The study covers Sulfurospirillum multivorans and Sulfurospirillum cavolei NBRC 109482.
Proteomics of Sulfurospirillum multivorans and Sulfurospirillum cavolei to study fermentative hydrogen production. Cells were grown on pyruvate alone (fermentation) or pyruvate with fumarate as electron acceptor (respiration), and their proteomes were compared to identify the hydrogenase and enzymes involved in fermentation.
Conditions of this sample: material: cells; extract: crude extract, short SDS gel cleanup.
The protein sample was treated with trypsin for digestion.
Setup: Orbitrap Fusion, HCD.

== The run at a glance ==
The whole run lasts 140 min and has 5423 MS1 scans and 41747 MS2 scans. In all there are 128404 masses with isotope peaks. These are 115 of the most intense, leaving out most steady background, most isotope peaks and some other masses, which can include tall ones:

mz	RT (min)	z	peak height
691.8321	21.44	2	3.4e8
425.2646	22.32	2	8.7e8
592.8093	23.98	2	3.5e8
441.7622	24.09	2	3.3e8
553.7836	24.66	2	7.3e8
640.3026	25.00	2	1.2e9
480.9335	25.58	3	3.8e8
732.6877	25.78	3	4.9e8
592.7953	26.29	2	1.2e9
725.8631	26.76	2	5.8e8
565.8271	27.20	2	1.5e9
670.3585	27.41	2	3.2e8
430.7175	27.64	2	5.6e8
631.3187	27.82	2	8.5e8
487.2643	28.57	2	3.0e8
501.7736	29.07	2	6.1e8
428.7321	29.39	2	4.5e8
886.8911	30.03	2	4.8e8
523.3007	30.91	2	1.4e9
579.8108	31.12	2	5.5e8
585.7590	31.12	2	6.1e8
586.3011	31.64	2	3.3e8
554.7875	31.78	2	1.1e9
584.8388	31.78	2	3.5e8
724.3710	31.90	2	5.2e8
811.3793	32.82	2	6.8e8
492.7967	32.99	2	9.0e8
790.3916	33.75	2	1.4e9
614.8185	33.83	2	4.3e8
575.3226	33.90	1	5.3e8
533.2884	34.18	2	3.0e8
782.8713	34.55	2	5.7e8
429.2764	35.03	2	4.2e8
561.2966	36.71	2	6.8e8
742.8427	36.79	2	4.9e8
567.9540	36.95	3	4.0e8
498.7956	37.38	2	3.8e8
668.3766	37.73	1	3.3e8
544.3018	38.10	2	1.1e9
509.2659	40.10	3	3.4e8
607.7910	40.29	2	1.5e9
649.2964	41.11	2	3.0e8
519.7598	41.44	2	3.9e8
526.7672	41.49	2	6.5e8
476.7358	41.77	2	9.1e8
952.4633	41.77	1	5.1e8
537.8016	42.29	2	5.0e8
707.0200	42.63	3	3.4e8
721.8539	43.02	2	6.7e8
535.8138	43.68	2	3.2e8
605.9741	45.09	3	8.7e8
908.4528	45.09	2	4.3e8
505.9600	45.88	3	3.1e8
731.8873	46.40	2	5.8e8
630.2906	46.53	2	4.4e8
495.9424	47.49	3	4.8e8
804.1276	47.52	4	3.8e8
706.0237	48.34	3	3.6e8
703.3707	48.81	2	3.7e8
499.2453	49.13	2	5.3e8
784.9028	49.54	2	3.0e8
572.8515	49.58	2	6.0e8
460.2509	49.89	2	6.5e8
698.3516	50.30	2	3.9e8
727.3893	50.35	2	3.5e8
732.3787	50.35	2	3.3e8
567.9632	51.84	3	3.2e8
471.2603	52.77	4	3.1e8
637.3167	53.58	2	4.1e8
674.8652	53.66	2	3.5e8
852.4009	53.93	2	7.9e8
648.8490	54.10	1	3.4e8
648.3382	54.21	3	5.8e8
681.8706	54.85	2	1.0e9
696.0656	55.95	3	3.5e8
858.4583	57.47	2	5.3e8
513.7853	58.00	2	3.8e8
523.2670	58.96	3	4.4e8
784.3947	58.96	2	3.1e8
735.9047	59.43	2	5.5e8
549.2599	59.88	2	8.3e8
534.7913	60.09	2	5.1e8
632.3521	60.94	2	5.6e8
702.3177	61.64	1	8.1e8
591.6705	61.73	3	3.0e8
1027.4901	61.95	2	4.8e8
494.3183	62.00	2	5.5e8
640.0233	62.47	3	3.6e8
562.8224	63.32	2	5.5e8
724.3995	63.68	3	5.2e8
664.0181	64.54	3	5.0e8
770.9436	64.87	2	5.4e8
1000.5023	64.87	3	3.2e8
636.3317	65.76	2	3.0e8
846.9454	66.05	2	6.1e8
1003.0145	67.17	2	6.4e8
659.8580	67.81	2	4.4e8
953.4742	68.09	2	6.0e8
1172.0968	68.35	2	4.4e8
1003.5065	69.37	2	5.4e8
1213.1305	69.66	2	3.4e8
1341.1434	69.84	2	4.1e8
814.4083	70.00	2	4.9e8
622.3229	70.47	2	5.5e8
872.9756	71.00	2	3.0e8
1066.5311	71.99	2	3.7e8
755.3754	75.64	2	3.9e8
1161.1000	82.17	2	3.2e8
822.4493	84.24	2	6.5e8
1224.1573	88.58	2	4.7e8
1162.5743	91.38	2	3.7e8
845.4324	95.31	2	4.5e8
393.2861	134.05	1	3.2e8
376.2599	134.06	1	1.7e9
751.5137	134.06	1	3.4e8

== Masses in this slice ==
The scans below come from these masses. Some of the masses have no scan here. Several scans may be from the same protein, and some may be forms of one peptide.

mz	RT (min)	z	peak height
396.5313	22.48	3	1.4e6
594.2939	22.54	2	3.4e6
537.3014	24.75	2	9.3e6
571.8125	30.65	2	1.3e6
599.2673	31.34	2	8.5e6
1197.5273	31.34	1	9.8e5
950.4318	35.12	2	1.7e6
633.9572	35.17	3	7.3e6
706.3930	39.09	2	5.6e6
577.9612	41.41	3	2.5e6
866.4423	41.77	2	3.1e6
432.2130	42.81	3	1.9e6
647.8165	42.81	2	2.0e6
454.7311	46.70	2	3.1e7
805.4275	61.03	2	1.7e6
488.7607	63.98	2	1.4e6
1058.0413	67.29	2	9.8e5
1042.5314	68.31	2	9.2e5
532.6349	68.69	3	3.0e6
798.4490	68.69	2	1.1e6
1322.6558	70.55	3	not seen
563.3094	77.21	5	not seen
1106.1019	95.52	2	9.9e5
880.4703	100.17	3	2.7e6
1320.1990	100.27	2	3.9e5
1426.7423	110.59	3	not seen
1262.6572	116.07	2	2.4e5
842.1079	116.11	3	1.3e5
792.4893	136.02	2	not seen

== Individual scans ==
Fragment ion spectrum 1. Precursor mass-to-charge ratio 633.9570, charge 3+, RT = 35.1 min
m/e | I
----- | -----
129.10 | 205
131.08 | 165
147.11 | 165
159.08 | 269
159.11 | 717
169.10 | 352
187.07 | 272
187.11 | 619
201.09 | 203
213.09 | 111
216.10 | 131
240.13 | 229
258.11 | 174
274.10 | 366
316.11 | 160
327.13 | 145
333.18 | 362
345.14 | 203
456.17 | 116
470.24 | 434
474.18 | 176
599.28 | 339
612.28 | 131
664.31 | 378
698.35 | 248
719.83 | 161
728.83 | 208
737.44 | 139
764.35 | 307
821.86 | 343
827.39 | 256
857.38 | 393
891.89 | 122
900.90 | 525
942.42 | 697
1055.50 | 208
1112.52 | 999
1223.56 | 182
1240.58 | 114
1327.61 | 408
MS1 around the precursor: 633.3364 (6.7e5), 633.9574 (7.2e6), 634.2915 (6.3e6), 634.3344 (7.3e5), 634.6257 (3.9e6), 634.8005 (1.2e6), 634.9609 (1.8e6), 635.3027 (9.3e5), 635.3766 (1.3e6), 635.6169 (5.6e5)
Annotated peaks: 147.11 y1; 333.18 y3; 470.24 y4; 599.28 y5; 698.35 y6; 827.39 y7; 942.42 y8; 1055.50 y9; 1112.52 y10; 1240.58 y11; 1327.61 y12; 664.31 y12^2+; 728.83 y13^2+; 764.35 y14^2+; 821.86 y15^2+; 857.38 y16^2+; 900.90 y17^2+; 187.11 b2; 129.10 y1-18; 1223.56 y11-17; 612.28 y11-17^2+; 719.83 y13-18^2+; 891.89 y17-18^2+; 169.10 b2-18; 240.13 b3-18; 159.11 a2; 131.08 internal-SA-28; 159.08 internal-SA; 187.07 internal-AD; 201.09 internal-AE; 216.10 internal-SQ; 258.11 internal-ADA; 274.10 internal-SAD; 316.11 internal-DAE; 327.13 internal-ESQ-18; 345.14 internal-ESQ
Shortlist:
1. VSADAESQGLDEVEHGEK - 99%

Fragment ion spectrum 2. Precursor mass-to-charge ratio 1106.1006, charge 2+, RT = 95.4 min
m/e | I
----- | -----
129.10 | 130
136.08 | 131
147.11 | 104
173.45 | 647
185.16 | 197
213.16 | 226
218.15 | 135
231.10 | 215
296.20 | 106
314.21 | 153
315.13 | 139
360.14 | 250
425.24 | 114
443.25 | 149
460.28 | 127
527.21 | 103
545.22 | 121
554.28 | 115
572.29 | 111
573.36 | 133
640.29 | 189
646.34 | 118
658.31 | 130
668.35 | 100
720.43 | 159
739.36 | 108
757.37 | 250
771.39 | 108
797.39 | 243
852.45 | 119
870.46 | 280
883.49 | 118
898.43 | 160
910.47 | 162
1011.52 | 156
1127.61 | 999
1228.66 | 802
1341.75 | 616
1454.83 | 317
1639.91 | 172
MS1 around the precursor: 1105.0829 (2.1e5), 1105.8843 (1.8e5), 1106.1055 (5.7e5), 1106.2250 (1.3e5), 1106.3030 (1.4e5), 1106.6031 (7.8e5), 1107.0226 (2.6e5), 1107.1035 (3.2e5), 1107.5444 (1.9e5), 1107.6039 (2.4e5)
Annotated peaks: 147.11 y1; 218.15 y2; 460.28 y4; 573.36 y5; 720.43 y6; 883.49 y7; 1127.61 y9; 1228.66 y10; 1341.75 y11; 1454.83 y12; 1639.91 y14; 213.16 b2; 314.21 b3; 443.25 b4; 572.29 b5; 757.37 b7; 870.46 b8; 129.10 y1-18; 296.20 b3-18; 425.24 b4-18; 554.28 b5-18; 739.36 b7-18; 852.45 b8-18; 185.16 a2; 231.10 internal-TE; 315.13 internal-EGQ; 360.14 internal-TEE; 668.35 internal-PFYFL; 797.39 internal-PFYFLE; 136.08 Y immonium
Shortlist:
1. LVTEEGQLLTPFYFLEIAK - 99%

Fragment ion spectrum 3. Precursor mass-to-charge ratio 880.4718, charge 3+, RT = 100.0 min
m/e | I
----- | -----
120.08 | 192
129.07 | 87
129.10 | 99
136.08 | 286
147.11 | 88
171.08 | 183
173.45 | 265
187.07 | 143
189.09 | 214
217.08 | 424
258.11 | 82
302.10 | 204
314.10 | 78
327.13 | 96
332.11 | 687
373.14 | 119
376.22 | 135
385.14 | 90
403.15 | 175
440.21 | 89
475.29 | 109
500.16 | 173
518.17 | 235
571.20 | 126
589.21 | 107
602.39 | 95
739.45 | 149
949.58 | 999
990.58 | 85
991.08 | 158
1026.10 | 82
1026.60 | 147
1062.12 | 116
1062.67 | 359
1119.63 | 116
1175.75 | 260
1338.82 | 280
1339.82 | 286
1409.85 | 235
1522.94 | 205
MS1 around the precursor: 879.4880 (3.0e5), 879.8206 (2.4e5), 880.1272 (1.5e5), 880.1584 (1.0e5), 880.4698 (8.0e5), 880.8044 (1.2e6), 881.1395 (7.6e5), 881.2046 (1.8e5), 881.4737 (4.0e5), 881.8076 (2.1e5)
Annotated peaks: 147.11 y1; 376.22 y3; 602.39 y5; 739.45 y6; 949.58 y8; 475.29 y8^2+; 1062.67 y9; 1175.75 y10; 1338.82 y11; 1409.85 y12; 1522.94 y13; 990.58 y17^2+; 1026.10 y18^2+; 217.08 b2; 332.11 b3; 403.15 b4; 518.17 b5; 589.21 b6; 129.10 y1-18; 314.10 b3-18; 385.14 b4-18; 500.16 b5-18; 571.20 b6-18; 189.09 a2; 187.07 internal-DA; 258.11 internal-ADA; 302.10 internal-DDA; 373.14 internal-DADA; 136.08 Y immonium; 991.08 y17^2+ isotope; 1026.60 y18^2+ isotope; 1339.82 y11 isotope
Shortlist:
1. TDDADAADQTILAYLLPLHLLTQK - 99%

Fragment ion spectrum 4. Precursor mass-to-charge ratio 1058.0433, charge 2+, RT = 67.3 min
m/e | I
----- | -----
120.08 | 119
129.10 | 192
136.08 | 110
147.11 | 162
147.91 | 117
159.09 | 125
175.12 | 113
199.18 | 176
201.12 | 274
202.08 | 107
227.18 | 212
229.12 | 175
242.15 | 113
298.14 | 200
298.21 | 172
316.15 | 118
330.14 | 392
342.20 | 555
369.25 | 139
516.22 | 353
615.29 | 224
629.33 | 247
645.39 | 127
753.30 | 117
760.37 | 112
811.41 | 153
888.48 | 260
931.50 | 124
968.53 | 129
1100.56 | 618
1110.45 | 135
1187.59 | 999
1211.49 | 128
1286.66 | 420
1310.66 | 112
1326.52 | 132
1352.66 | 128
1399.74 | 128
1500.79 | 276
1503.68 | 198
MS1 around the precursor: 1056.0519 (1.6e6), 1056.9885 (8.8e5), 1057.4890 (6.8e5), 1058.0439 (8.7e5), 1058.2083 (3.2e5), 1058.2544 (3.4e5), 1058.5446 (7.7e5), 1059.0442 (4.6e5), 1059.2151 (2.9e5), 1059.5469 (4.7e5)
Annotated peaks: 147.11 y1; 645.39 y6; 888.48 y9; 1100.56 y11; 1187.59 y12; 1286.66 y13; 1399.74 y14; 1500.79 y15; 202.08 b2; 330.14 b3; 516.22 b4; 615.29 b5; 129.10 y1-18; 811.41 b7-18; 201.12 internal-VT; 298.21 internal-IAI; 159.09 W immonium
Shortlist:
1. SNQWVTLVSPDGADNSIAIK - 99%

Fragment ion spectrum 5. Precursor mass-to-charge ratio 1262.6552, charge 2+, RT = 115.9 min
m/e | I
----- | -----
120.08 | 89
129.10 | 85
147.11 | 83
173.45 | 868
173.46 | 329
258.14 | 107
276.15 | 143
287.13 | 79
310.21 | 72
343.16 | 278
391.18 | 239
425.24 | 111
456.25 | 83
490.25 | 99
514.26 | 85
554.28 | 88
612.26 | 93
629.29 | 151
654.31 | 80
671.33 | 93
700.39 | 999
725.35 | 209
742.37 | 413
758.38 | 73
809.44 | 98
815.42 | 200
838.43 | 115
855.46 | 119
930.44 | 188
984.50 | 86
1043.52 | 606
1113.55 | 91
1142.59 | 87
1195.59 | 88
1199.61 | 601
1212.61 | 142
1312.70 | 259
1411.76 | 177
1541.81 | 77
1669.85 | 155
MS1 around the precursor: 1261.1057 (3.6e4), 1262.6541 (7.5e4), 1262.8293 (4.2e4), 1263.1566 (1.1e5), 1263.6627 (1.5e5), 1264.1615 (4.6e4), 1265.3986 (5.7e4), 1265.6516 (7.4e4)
Annotated peaks: 147.11 y1; 276.15 y2; 391.18 y3; 490.25 y4; 700.39 y6; 815.42 y7; 930.44 y8; 1043.52 y9; 1142.59 y10; 1199.61 y11; 1312.70 y12; 1411.76 y13; 1669.85 y15; 343.16 b3; 456.25 b4; 671.33 b6; 742.37 b7; 855.46 b8; 984.50 b9; 1113.55 b10; 1212.61 b11; 129.10 y1-18; 258.14 y2-18; 654.31 b6-17; 725.35 b7-17; 838.43 b8-17; 1195.59 b11-17; 287.13 internal-TNA; 310.21 internal-PLV; 425.24 internal-DPLV; 554.28 internal-PLVDE
Shortlist:
1. IDNITNAIEEVLGVLDDPLVDEK - 99%

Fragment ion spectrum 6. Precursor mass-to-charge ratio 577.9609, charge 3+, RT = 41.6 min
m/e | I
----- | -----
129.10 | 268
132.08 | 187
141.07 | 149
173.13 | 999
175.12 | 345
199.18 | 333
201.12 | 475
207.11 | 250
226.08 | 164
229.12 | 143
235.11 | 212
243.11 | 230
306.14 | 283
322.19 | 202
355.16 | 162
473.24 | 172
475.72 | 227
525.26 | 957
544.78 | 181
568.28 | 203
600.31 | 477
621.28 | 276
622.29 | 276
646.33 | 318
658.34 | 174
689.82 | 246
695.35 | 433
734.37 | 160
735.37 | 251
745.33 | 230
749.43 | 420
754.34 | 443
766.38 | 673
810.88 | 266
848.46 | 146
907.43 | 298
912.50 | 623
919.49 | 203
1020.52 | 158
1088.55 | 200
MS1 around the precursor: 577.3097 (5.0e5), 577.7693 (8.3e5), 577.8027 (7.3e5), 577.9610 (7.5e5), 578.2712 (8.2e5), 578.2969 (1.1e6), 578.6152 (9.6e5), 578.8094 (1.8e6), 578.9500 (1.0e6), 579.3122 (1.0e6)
Annotated peaks: 175.12 y1; 600.31 y5; 1088.55 y9; 544.78 y9^2+; 658.34 y11^2+; 766.38 y13^2+; 201.12 b2; 173.13 a2
Shortlist:
1. SLSENIC[Carbamidomethyl]SLKPNVDR - 90%

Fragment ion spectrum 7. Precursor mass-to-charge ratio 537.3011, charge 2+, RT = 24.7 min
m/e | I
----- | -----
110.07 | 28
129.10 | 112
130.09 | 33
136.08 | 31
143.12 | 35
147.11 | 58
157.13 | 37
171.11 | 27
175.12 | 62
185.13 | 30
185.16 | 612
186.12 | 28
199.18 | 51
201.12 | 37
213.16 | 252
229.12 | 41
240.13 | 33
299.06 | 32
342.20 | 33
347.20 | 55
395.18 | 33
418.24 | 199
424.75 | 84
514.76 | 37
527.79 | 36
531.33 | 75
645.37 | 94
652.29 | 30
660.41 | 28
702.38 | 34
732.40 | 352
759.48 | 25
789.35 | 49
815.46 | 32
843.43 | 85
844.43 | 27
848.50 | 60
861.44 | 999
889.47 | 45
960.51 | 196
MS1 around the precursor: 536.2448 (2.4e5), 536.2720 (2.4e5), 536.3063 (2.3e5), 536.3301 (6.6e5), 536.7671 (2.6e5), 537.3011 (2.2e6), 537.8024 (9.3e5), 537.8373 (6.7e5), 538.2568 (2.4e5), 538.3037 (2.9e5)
Annotated peaks: 175.12 y1; 347.20 y3; 418.24 y4; 531.33 y5; 645.37 y6; 732.40 y7; 861.44 y8; 960.51 y9; 213.16 b2; 342.20 b3; 843.43 y8-18; 185.16 a2; 157.13 internal-IA-28; 185.13 internal-IA; 201.12 internal-VE-28; 229.12 internal-VE
Shortlist:
1. IVESNIATAR - 99%

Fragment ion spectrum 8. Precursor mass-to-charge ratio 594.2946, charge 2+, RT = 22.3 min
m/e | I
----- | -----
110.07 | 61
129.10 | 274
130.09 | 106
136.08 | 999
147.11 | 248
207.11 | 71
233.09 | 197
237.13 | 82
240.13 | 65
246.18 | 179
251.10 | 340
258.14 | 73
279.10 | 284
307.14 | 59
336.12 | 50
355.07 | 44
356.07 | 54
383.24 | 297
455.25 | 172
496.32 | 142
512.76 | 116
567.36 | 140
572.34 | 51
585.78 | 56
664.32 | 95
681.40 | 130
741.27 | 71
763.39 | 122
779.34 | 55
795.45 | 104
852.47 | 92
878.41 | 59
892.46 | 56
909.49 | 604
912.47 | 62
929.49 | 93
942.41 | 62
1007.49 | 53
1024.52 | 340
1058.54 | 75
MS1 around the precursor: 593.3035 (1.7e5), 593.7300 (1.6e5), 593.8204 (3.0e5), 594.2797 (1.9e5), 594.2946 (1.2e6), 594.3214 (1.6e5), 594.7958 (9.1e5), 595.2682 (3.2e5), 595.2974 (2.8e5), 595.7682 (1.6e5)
Annotated peaks: 147.11 y1; 246.18 y2; 383.24 y3; 496.32 y4; 567.36 y5; 681.40 y6; 795.45 y7; 852.47 y8; 909.49 y9; 455.25 y9^2+; 1024.52 y10; 512.76 y10^2+; 279.10 b2; 336.12 b3; 942.41 b9; 129.10 y1-18; 130.09 y1-17; 892.46 y9-17; 1007.49 y10-17; 251.10 a2; 585.78 parent-17^2+; 237.13 internal-HV; 110.07 H immonium; 136.08 Y immonium
Shortlist:
1. YDGGNNALHVK - 99%
Probable co-eluting peptide: KELEDSPIQK/2 at m/z 593.82, with 258.14 b2; 572.34 y5; 912.47 b8; 929.49 y8; 1058.54 y9

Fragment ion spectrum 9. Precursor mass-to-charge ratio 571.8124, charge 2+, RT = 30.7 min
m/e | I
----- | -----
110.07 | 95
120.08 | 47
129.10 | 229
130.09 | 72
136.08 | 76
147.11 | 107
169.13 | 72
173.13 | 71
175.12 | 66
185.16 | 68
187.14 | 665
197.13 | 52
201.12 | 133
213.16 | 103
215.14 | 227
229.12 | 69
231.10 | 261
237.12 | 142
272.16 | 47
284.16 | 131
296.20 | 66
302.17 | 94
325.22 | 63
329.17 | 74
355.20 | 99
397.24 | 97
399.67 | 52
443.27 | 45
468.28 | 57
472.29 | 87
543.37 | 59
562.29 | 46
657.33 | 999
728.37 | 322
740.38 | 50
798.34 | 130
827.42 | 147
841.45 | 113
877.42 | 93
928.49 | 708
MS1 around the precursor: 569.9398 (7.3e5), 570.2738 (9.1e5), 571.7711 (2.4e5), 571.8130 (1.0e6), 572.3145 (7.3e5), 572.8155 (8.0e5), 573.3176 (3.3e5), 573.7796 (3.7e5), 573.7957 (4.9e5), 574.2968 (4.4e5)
Annotated peaks: 175.12 y1; 657.33 y6; 329.17 y6^2+; 728.37 y7; 841.45 y8; 928.49 y9; 215.14 b2; 302.17 b3; 197.13 b2-18; 284.16 b3-18; 397.24 b4-18; 468.28 b5-18; 187.14 a2; 173.13 internal-IS-28; 201.12 internal-IS; 272.16 internal-SLA
Shortlist:
1. TISLAPSSPNR - 99%

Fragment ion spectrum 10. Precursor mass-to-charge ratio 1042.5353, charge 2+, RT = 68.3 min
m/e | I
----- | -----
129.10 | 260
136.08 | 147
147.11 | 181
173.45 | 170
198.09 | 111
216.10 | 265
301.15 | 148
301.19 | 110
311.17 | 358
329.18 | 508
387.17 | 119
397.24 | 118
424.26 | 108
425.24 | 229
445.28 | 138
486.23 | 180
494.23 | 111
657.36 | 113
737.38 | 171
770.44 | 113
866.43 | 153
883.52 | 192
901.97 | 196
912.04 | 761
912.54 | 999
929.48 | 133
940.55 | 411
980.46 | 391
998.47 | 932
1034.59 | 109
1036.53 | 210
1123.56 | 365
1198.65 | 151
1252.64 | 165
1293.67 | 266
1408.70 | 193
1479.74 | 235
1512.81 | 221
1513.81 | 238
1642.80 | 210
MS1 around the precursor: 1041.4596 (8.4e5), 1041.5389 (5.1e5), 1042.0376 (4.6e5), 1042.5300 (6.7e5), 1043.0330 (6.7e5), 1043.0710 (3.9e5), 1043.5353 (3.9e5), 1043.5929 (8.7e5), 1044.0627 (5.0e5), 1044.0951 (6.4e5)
Annotated peaks: 147.11 y1; 445.28 y4; 737.38 y6; 866.43 y7; 1036.53 y9; 1123.56 y10; 1293.67 y12; 1408.70 y13; 1479.74 y14; 1642.80 y15; 216.10 b2; 329.18 b3; 129.10 y1-18; 198.09 b2-18; 311.17 b3-18; 424.26 b4-18; 425.24 b4-17; 301.19 a3; 136.08 Y immonium
Shortlist:
1. QSIIYADGLSGIEYENALK - 99%

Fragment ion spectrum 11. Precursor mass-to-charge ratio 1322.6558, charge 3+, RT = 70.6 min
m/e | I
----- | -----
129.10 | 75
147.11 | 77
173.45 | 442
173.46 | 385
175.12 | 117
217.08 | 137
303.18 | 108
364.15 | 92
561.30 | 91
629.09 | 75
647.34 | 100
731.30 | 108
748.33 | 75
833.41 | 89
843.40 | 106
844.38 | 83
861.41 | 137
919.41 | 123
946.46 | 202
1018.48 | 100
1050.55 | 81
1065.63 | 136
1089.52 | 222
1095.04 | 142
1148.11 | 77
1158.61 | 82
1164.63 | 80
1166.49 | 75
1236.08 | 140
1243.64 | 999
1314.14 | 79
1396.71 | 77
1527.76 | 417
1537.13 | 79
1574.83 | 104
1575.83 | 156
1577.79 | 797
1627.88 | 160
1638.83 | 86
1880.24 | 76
Annotated peaks: nothing assigned
Shortlist: none found

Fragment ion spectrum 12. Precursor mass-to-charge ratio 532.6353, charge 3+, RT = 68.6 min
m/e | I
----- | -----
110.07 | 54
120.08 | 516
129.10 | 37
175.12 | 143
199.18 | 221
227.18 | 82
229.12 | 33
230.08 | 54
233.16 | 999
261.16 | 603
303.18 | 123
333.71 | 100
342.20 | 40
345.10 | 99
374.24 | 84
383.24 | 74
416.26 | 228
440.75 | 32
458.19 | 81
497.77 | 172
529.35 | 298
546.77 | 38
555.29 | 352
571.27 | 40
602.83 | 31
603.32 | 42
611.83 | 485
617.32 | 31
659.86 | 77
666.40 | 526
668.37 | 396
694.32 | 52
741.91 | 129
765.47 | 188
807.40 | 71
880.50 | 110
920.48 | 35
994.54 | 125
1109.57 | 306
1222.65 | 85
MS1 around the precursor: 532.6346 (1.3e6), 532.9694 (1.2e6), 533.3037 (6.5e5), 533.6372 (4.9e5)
Annotated peaks: 175.12 y1; 303.18 y2; 416.26 y3; 529.35 y4; 666.40 y5; 333.71 y5^2+; 765.47 y6; 383.24 y6^2+; 880.50 y7; 440.75 y7^2+; 994.54 y8; 497.77 y8^2+; 1109.57 y9; 555.29 y9^2+; 1222.65 y10; 611.83 y10^2+; 668.37 y11^2+; 741.91 y12^2+; 261.16 b2; 374.24 b3; 546.77 y9-17^2+; 602.83 y10-18^2+; 603.32 y10-17^2+; 659.86 y11-17^2+; 233.16 a2; 199.18 internal-LL-28; 227.18 internal-LL; 229.12 internal-LD; 230.08 internal-DN; 342.20 internal-LLD; 345.10 internal-DND; 458.19 internal-LDND; 110.07 H immonium; 120.08 F immonium
Shortlist:
1. IFLLDNDVHLLQR - 99%

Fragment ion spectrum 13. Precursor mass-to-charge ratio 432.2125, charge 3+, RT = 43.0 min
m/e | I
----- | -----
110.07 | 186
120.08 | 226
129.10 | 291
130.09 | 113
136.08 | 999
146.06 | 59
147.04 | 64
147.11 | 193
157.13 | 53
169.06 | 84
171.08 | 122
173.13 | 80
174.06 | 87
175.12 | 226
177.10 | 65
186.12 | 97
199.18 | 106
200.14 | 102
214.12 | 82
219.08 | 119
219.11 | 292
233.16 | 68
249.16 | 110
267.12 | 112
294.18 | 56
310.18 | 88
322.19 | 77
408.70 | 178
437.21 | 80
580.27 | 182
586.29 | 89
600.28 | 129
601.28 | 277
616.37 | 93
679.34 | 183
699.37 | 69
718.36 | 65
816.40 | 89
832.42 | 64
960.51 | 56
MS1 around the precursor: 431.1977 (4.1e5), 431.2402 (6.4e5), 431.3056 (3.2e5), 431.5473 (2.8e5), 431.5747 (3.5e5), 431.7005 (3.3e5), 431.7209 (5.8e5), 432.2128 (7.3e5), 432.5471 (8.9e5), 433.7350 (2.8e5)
Annotated peaks: 147.11 y1; 294.18 y2; 580.27 y5; 679.34 y6; 816.40 y7; 408.70 y7^2+; 129.10 y1-18; 130.09 y1-17; 267.12 a2; 322.19 internal-ALH; 110.07 H immonium; 120.08 F immonium; 136.08 Y immonium
Shortlist:
1. YMALHVGDNFK - 99%

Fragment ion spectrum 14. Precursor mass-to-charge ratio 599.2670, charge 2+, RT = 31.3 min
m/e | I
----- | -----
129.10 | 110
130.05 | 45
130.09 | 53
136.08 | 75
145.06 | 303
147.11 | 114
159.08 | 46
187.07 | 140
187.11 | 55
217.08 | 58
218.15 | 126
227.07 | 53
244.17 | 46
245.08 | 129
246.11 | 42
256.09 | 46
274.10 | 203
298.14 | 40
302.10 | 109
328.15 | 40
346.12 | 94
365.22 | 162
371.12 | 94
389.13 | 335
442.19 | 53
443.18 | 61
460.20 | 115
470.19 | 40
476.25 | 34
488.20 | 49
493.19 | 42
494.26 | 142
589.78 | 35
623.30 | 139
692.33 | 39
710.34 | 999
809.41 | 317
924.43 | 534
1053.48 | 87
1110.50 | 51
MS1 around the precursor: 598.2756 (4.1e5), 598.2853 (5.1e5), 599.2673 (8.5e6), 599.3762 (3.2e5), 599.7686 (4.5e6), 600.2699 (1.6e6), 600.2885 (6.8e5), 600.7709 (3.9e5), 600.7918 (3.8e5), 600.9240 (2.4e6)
Annotated peaks: 147.11 y1; 218.15 y2; 365.22 y3; 494.26 y4; 623.30 y5; 710.34 y6; 809.41 y7; 924.43 y8; 1053.48 y9; 1110.50 y10; 145.06 b2; 274.10 b3; 389.13 b4; 488.20 b5; 129.10 y1-18; 130.09 y1-17; 476.25 y4-18; 692.33 y6-18; 256.09 b3-18; 371.12 b4-18; 470.19 b5-18; 246.11 a3; 460.20 a5; 159.08 internal-GE-28; 187.07 internal-GE; 187.11 internal-VS; 217.08 internal-SE; 227.07 internal-ED-18; 245.08 internal-ED; 302.10 internal-GED; 346.12 internal-SEE; 493.19 internal-SEEF
Shortlist:
1. SGEDVSEEFAK - 99%

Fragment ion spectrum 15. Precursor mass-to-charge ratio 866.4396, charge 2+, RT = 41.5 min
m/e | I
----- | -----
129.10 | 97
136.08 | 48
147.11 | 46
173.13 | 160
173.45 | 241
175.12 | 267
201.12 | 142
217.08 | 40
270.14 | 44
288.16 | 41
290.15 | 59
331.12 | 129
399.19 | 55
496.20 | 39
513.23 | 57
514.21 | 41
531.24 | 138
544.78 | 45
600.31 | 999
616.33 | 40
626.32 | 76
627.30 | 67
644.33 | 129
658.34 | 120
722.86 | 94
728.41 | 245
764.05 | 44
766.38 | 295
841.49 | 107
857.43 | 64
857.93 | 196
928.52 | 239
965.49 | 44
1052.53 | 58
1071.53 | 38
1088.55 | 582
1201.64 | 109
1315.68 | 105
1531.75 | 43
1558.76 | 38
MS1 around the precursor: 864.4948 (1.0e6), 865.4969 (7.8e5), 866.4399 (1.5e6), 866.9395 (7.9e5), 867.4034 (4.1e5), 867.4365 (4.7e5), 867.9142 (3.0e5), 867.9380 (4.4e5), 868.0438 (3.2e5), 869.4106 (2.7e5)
The same neutral mass as scan 6, in a different charge state and at about the same time. Shared peaks include scan 6's b2, y1, y5, y9, y9^2+, y11^2+ and y13^2+.
Annotated peaks: 175.12 y1; 290.15 y2; 600.31 y5; 728.41 y6; 841.49 y7; 928.52 y8; 1088.55 y9; 544.78 y9^2+; 1201.64 y10; 1315.68 y11; 658.34 y11^2+; 722.86 y12^2+; 1531.75 y13; 766.38 y13^2+; 201.12 b2; 288.16 b3; 531.24 b5; 644.33 b6; 1071.53 y9-17; 270.14 b3-18; 399.19 b4-18; 513.23 b5-18; 514.21 b5-17; 626.32 b6-18; 627.30 b6-17; 173.13 a2; 616.33 a6; 857.43 parent-18^2+; 857.93 parent-17^2+; 217.08 internal-SE; 331.12 internal-SEN
Shortlist:
1. SLSENIC[Carbamidomethyl]SLKPNVDR - 99%

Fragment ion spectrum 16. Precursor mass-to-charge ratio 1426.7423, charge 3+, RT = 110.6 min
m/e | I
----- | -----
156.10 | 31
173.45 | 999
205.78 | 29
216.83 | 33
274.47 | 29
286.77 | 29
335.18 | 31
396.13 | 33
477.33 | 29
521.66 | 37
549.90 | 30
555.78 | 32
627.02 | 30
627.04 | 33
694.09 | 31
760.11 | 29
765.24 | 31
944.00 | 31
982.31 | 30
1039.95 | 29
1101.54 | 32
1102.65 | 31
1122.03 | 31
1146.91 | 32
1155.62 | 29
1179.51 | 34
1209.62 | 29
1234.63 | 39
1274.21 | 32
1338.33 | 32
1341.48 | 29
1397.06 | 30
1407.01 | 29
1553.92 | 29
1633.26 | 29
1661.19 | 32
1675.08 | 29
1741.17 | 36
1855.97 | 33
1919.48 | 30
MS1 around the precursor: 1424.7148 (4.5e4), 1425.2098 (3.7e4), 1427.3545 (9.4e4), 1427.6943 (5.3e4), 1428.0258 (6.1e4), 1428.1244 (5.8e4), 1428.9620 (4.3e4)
Annotated peaks: nothing assigned
Shortlist: no confident match

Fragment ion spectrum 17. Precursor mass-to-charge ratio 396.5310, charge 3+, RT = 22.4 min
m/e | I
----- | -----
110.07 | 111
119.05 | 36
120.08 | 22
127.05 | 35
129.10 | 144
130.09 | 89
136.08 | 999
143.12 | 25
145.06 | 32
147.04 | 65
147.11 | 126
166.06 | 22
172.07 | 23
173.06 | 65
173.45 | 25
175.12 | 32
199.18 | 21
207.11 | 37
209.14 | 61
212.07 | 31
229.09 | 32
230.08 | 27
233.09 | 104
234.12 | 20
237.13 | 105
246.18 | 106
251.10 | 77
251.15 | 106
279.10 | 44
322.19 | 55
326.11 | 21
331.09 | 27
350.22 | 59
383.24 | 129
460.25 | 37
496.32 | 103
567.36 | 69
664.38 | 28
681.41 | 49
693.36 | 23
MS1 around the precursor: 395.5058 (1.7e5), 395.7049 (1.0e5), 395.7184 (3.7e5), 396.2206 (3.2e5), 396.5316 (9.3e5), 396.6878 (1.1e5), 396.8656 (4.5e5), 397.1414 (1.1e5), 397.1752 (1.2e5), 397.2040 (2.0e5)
The same neutral mass as scan 8, at another charge and at about the same time. Shared peaks include that scan's b2, y1, y2, y3, y4, y5 and y6.
Annotated peaks: 147.11 y1; 246.18 y2; 383.24 y3; 496.32 y4; 567.36 y5; 681.41 y6; 279.10 b2; 129.10 y1-18; 130.09 y1-17; 664.38 y6-17; 251.10 a2; 145.06 internal-DG-28; 172.07 internal-GN; 173.06 internal-DG; 209.14 internal-HV-28; 229.09 internal-NN; 230.08 internal-DGG; 237.13 internal-HV; 251.15 internal-LH; 322.19 internal-ALH; 350.22 internal-LHV; 110.07 H immonium; 136.08 Y immonium
Shortlist:
1. YDGGNNALHVK - 99%

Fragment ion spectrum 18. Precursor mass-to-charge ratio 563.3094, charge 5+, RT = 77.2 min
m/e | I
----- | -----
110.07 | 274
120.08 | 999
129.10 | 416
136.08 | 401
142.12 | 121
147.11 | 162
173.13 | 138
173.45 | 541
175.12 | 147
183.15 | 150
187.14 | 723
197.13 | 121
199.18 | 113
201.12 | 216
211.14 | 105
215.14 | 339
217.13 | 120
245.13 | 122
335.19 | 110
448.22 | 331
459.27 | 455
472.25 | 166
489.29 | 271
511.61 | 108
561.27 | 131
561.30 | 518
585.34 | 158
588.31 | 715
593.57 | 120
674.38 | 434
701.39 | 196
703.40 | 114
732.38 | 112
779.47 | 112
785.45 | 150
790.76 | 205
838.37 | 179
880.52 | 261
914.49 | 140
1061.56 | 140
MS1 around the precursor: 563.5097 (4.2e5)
Annotated peaks: 147.11 y1; 335.19 y3; 472.25 y4; 585.34 y5; 785.45 y7; 914.49 y8; 1061.56 y9; 790.76 y20^3+; 215.14 b2; 129.10 y1-18; 197.13 b2-18; 561.30 b10-18^2+; 187.14 a2; 173.13 internal-SI-28; 183.15 internal-PL-28; 201.12 internal-SI; 211.14 internal-PL; 110.07 H immonium; 120.08 F immonium
Shortlist:
1. ITLDPLTC[Carbamidomethyl]KPIKEELFESIIHSTK - 90%

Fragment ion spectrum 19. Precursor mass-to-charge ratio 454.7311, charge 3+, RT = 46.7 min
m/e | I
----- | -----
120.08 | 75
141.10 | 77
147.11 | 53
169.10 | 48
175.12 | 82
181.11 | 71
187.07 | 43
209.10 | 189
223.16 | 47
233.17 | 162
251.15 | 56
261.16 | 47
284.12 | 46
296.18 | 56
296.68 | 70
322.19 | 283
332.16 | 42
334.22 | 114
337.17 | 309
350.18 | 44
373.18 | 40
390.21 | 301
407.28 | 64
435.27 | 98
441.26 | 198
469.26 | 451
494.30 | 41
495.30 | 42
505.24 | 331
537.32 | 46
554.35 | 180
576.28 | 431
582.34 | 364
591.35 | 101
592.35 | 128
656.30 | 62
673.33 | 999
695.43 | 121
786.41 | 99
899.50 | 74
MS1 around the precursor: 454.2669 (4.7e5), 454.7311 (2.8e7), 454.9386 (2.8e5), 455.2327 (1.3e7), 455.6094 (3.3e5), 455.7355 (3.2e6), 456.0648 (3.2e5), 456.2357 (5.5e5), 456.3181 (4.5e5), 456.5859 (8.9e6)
Annotated peaks: nothing assigned
Shortlist: unidentified

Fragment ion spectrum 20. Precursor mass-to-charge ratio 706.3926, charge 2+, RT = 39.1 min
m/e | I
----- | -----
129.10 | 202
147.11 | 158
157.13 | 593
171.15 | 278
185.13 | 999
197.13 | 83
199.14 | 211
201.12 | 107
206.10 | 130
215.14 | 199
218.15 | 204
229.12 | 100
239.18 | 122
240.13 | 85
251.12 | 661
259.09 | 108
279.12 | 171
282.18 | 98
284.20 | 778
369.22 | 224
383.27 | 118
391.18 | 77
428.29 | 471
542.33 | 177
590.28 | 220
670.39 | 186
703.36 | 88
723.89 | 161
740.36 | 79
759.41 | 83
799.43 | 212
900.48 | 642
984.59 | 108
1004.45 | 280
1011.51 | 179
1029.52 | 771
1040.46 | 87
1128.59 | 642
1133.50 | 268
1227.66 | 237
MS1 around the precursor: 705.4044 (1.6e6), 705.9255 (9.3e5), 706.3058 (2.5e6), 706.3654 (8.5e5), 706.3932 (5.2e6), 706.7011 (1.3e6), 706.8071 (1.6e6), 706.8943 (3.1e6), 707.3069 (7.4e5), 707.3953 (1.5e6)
Annotated peaks: 147.11 y1; 218.15 y2; 428.29 y4; 542.33 y5; 670.39 y6; 799.43 y7; 900.48 y8; 1029.52 y9; 1128.59 y10; 1227.66 y11; 185.13 b2; 284.20 b3; 383.27 b4; 129.10 y1-18; 201.12 y2-17; 1011.51 y9-18; 157.13 a2; 171.15 internal-VV-28; 199.14 internal-VV; 229.12 internal-VE; 282.18 internal-PIA
Shortlist:
1. AIVVETEQNPIAK - 99%
Probable co-eluting peptide: MFEGDEIAQDEK/2 at m/z 706.31, with 279.12 b2; 391.18 y3; 590.28 y5; 703.36 y6; 1004.45 y9; 1133.50 y10

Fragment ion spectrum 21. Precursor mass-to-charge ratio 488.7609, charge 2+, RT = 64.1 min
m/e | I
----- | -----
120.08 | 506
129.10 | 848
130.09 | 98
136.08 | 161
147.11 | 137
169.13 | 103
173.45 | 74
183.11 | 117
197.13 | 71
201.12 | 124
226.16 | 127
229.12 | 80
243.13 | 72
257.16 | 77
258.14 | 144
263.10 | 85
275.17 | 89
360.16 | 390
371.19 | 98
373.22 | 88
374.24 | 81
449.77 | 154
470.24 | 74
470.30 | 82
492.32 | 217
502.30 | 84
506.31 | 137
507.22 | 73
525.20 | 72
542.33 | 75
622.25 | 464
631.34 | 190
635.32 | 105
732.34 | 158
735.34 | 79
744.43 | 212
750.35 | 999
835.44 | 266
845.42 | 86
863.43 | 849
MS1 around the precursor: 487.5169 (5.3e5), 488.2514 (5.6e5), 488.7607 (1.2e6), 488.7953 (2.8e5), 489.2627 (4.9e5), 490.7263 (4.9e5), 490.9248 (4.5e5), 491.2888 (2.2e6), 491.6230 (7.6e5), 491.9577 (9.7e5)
Annotated peaks: 147.11 y1; 635.32 y5; 750.35 y6; 863.43 y7; 129.10 y1-18; 130.09 y1-17; 732.34 y6-18; 845.42 y7-18; 136.08 Y immonium
Shortlist:
1. LIDTHYSK - 80%

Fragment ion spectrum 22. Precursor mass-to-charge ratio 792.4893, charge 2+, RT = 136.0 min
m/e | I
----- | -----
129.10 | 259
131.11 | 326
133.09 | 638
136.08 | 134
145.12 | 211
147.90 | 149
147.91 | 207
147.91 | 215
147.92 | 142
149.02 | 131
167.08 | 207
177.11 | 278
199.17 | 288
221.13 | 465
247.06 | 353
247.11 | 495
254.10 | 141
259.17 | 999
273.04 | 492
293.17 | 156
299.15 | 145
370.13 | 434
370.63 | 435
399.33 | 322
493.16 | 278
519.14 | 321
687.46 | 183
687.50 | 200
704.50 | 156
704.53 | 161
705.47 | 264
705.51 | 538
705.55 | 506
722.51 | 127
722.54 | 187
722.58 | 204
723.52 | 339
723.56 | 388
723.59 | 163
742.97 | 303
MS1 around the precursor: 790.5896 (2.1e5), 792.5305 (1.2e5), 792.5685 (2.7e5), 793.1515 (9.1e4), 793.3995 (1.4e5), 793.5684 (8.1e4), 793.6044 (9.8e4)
Annotated peaks: nothing assigned
Shortlist: no reliable match

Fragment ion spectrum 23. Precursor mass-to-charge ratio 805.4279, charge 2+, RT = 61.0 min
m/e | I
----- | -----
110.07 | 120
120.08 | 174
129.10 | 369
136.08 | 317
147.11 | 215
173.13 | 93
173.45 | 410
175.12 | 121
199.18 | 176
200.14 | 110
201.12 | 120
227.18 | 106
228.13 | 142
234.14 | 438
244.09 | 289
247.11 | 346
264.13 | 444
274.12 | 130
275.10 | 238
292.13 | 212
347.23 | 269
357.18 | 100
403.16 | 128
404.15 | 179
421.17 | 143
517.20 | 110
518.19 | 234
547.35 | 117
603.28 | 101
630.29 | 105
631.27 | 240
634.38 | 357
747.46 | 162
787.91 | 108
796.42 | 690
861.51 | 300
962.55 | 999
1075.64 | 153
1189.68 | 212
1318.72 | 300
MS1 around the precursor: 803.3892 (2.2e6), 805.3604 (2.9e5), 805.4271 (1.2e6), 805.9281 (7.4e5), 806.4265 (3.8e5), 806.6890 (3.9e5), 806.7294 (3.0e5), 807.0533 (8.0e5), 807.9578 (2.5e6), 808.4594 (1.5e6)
Annotated peaks: 147.11 y1; 234.14 y2; 347.23 y3; 547.35 y5; 634.38 y6; 747.46 y7; 861.51 y8; 962.55 y9; 1075.64 y10; 1189.68 y11; 1318.72 y12; 292.13 b2; 421.17 b3; 129.10 y1-18; 274.12 b2-18; 275.10 b2-17; 403.16 b3-18; 404.15 b3-17; 517.20 b4-18; 518.19 b4-17; 630.29 b5-18; 631.27 b5-17; 264.13 a2; 796.42 parent-18^2+; 173.13 internal-LS-28; 199.18 internal-II-28; 200.14 internal-NI-28; 201.12 internal-LS; 227.18 internal-II; 228.13 internal-NI; 244.09 internal-EN; 357.18 internal-ENI; 136.08 Y immonium
Shortlist:
1. QYENITNLSSIISK - 99%

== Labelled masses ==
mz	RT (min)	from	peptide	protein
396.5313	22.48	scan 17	YDGGNNALHVK	DUF523 domain-containing protein (A0AA86AN45)
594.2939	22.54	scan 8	YDGGNNALHVK	DUF523 domain-containing protein (A0AA86AN45)
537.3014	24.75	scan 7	IVESNIATAR	rnr
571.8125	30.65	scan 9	TISLAPSSPNR	Pirin domain-containing protein (A0AA86APQ2)
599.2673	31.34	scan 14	SGEDVSEEFAK	DUF523 domain-containing protein (A0AA86AN45)
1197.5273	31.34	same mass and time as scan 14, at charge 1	SGEDVSEEFAK	DUF523 domain-containing protein (A0AA86AN45)
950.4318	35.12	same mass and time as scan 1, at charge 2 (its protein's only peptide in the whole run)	VSADAESQGLDEVEHGEK	Ammonium transporter (A0AA86AMR5) (rests on one peptide)
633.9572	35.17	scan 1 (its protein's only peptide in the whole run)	VSADAESQGLDEVEHGEK	Ammonium transporter (A0AA86AMR5) (rests on one peptide)
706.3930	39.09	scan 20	AIVVETEQNPIAK	rnr
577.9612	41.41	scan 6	SLSENIC[Carbamidomethyl]SLKPNVDR	rnr
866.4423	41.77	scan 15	SLSENIC[Carbamidomethyl]SLKPNVDR	rnr
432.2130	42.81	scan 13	YMALHVGDNFK	rnr
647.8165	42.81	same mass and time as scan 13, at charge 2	YMALHVGDNFK	rnr
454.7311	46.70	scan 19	unlabelled	-
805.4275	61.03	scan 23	QYENITNLSSIISK	Cyclic di-GMP phosphodiesterase (A0AA86AL54)
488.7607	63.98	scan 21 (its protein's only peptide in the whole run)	LIDTHYSK (uncertain)	Transposase (A0AA86E3X1), if the peptide is right (rests on one peptide)
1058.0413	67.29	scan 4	SNQWVTLVSPDGADNSIAIK	Pirin domain-containing protein (A0AA86APQ2)
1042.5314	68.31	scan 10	QSIIYADGLSGIEYENALK	Cyclic di-GMP phosphodiesterase (A0AA86AL54)
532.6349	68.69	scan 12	IFLLDNDVHLLQR	rnr
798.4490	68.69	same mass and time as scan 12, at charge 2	IFLLDNDVHLLQR	rnr
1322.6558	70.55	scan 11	unlabelled	-
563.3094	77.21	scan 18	ITLDPLTC[Carbamidomethyl]KPIKEELFESIIHSTK	rnr
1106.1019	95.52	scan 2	LVTEEGQLLTPFYFLEIAK	Cyclic di-GMP phosphodiesterase (A0AA86AL54)
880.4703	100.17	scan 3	TDDADAADQTILAYLLPLHLLTQK	rnr
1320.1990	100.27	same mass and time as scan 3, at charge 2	TDDADAADQTILAYLLPLHLLTQK	rnr
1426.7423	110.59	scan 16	unlabelled	-
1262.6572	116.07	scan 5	IDNITNAIEEVLGVLDDPLVDEK	rnr
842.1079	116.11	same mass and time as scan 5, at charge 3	IDNITNAIEEVLGVLDDPLVDEK	rnr
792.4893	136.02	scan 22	unlabelled	-

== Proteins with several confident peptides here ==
- Scans 2, 10 and 23: 3 peptides of Cyclic di-GMP phosphodiesterase (SMUL_0962, A0AA86AL54). These scans cover residues 136-149, 390-408 and 449-467 of its 647 residues.
- Scans 3, 5, 6, 7, 12, 13, 15, 18 and 20: 8 peptides of Ribonuclease R (rnr, A0AA86AMK8). These scans cover residues 159-181, 289-303, 310-333, 348-371, 578-601, 611-623 and 628-637 of its 648 residues.
- Scans 4 and 9: 2 peptides of Pirin domain-containing protein (SMUL_2913, A0AA86APQ2). These scans cover residues 141-160 and 175-185 of its 235 residues.
- Scans 8, 14 and 17: 2 peptides of DUF523 domain-containing protein (SMUL_2639, A0AA86AN45). These scans cover residues 19-29 and 71-81 of its 157 residues.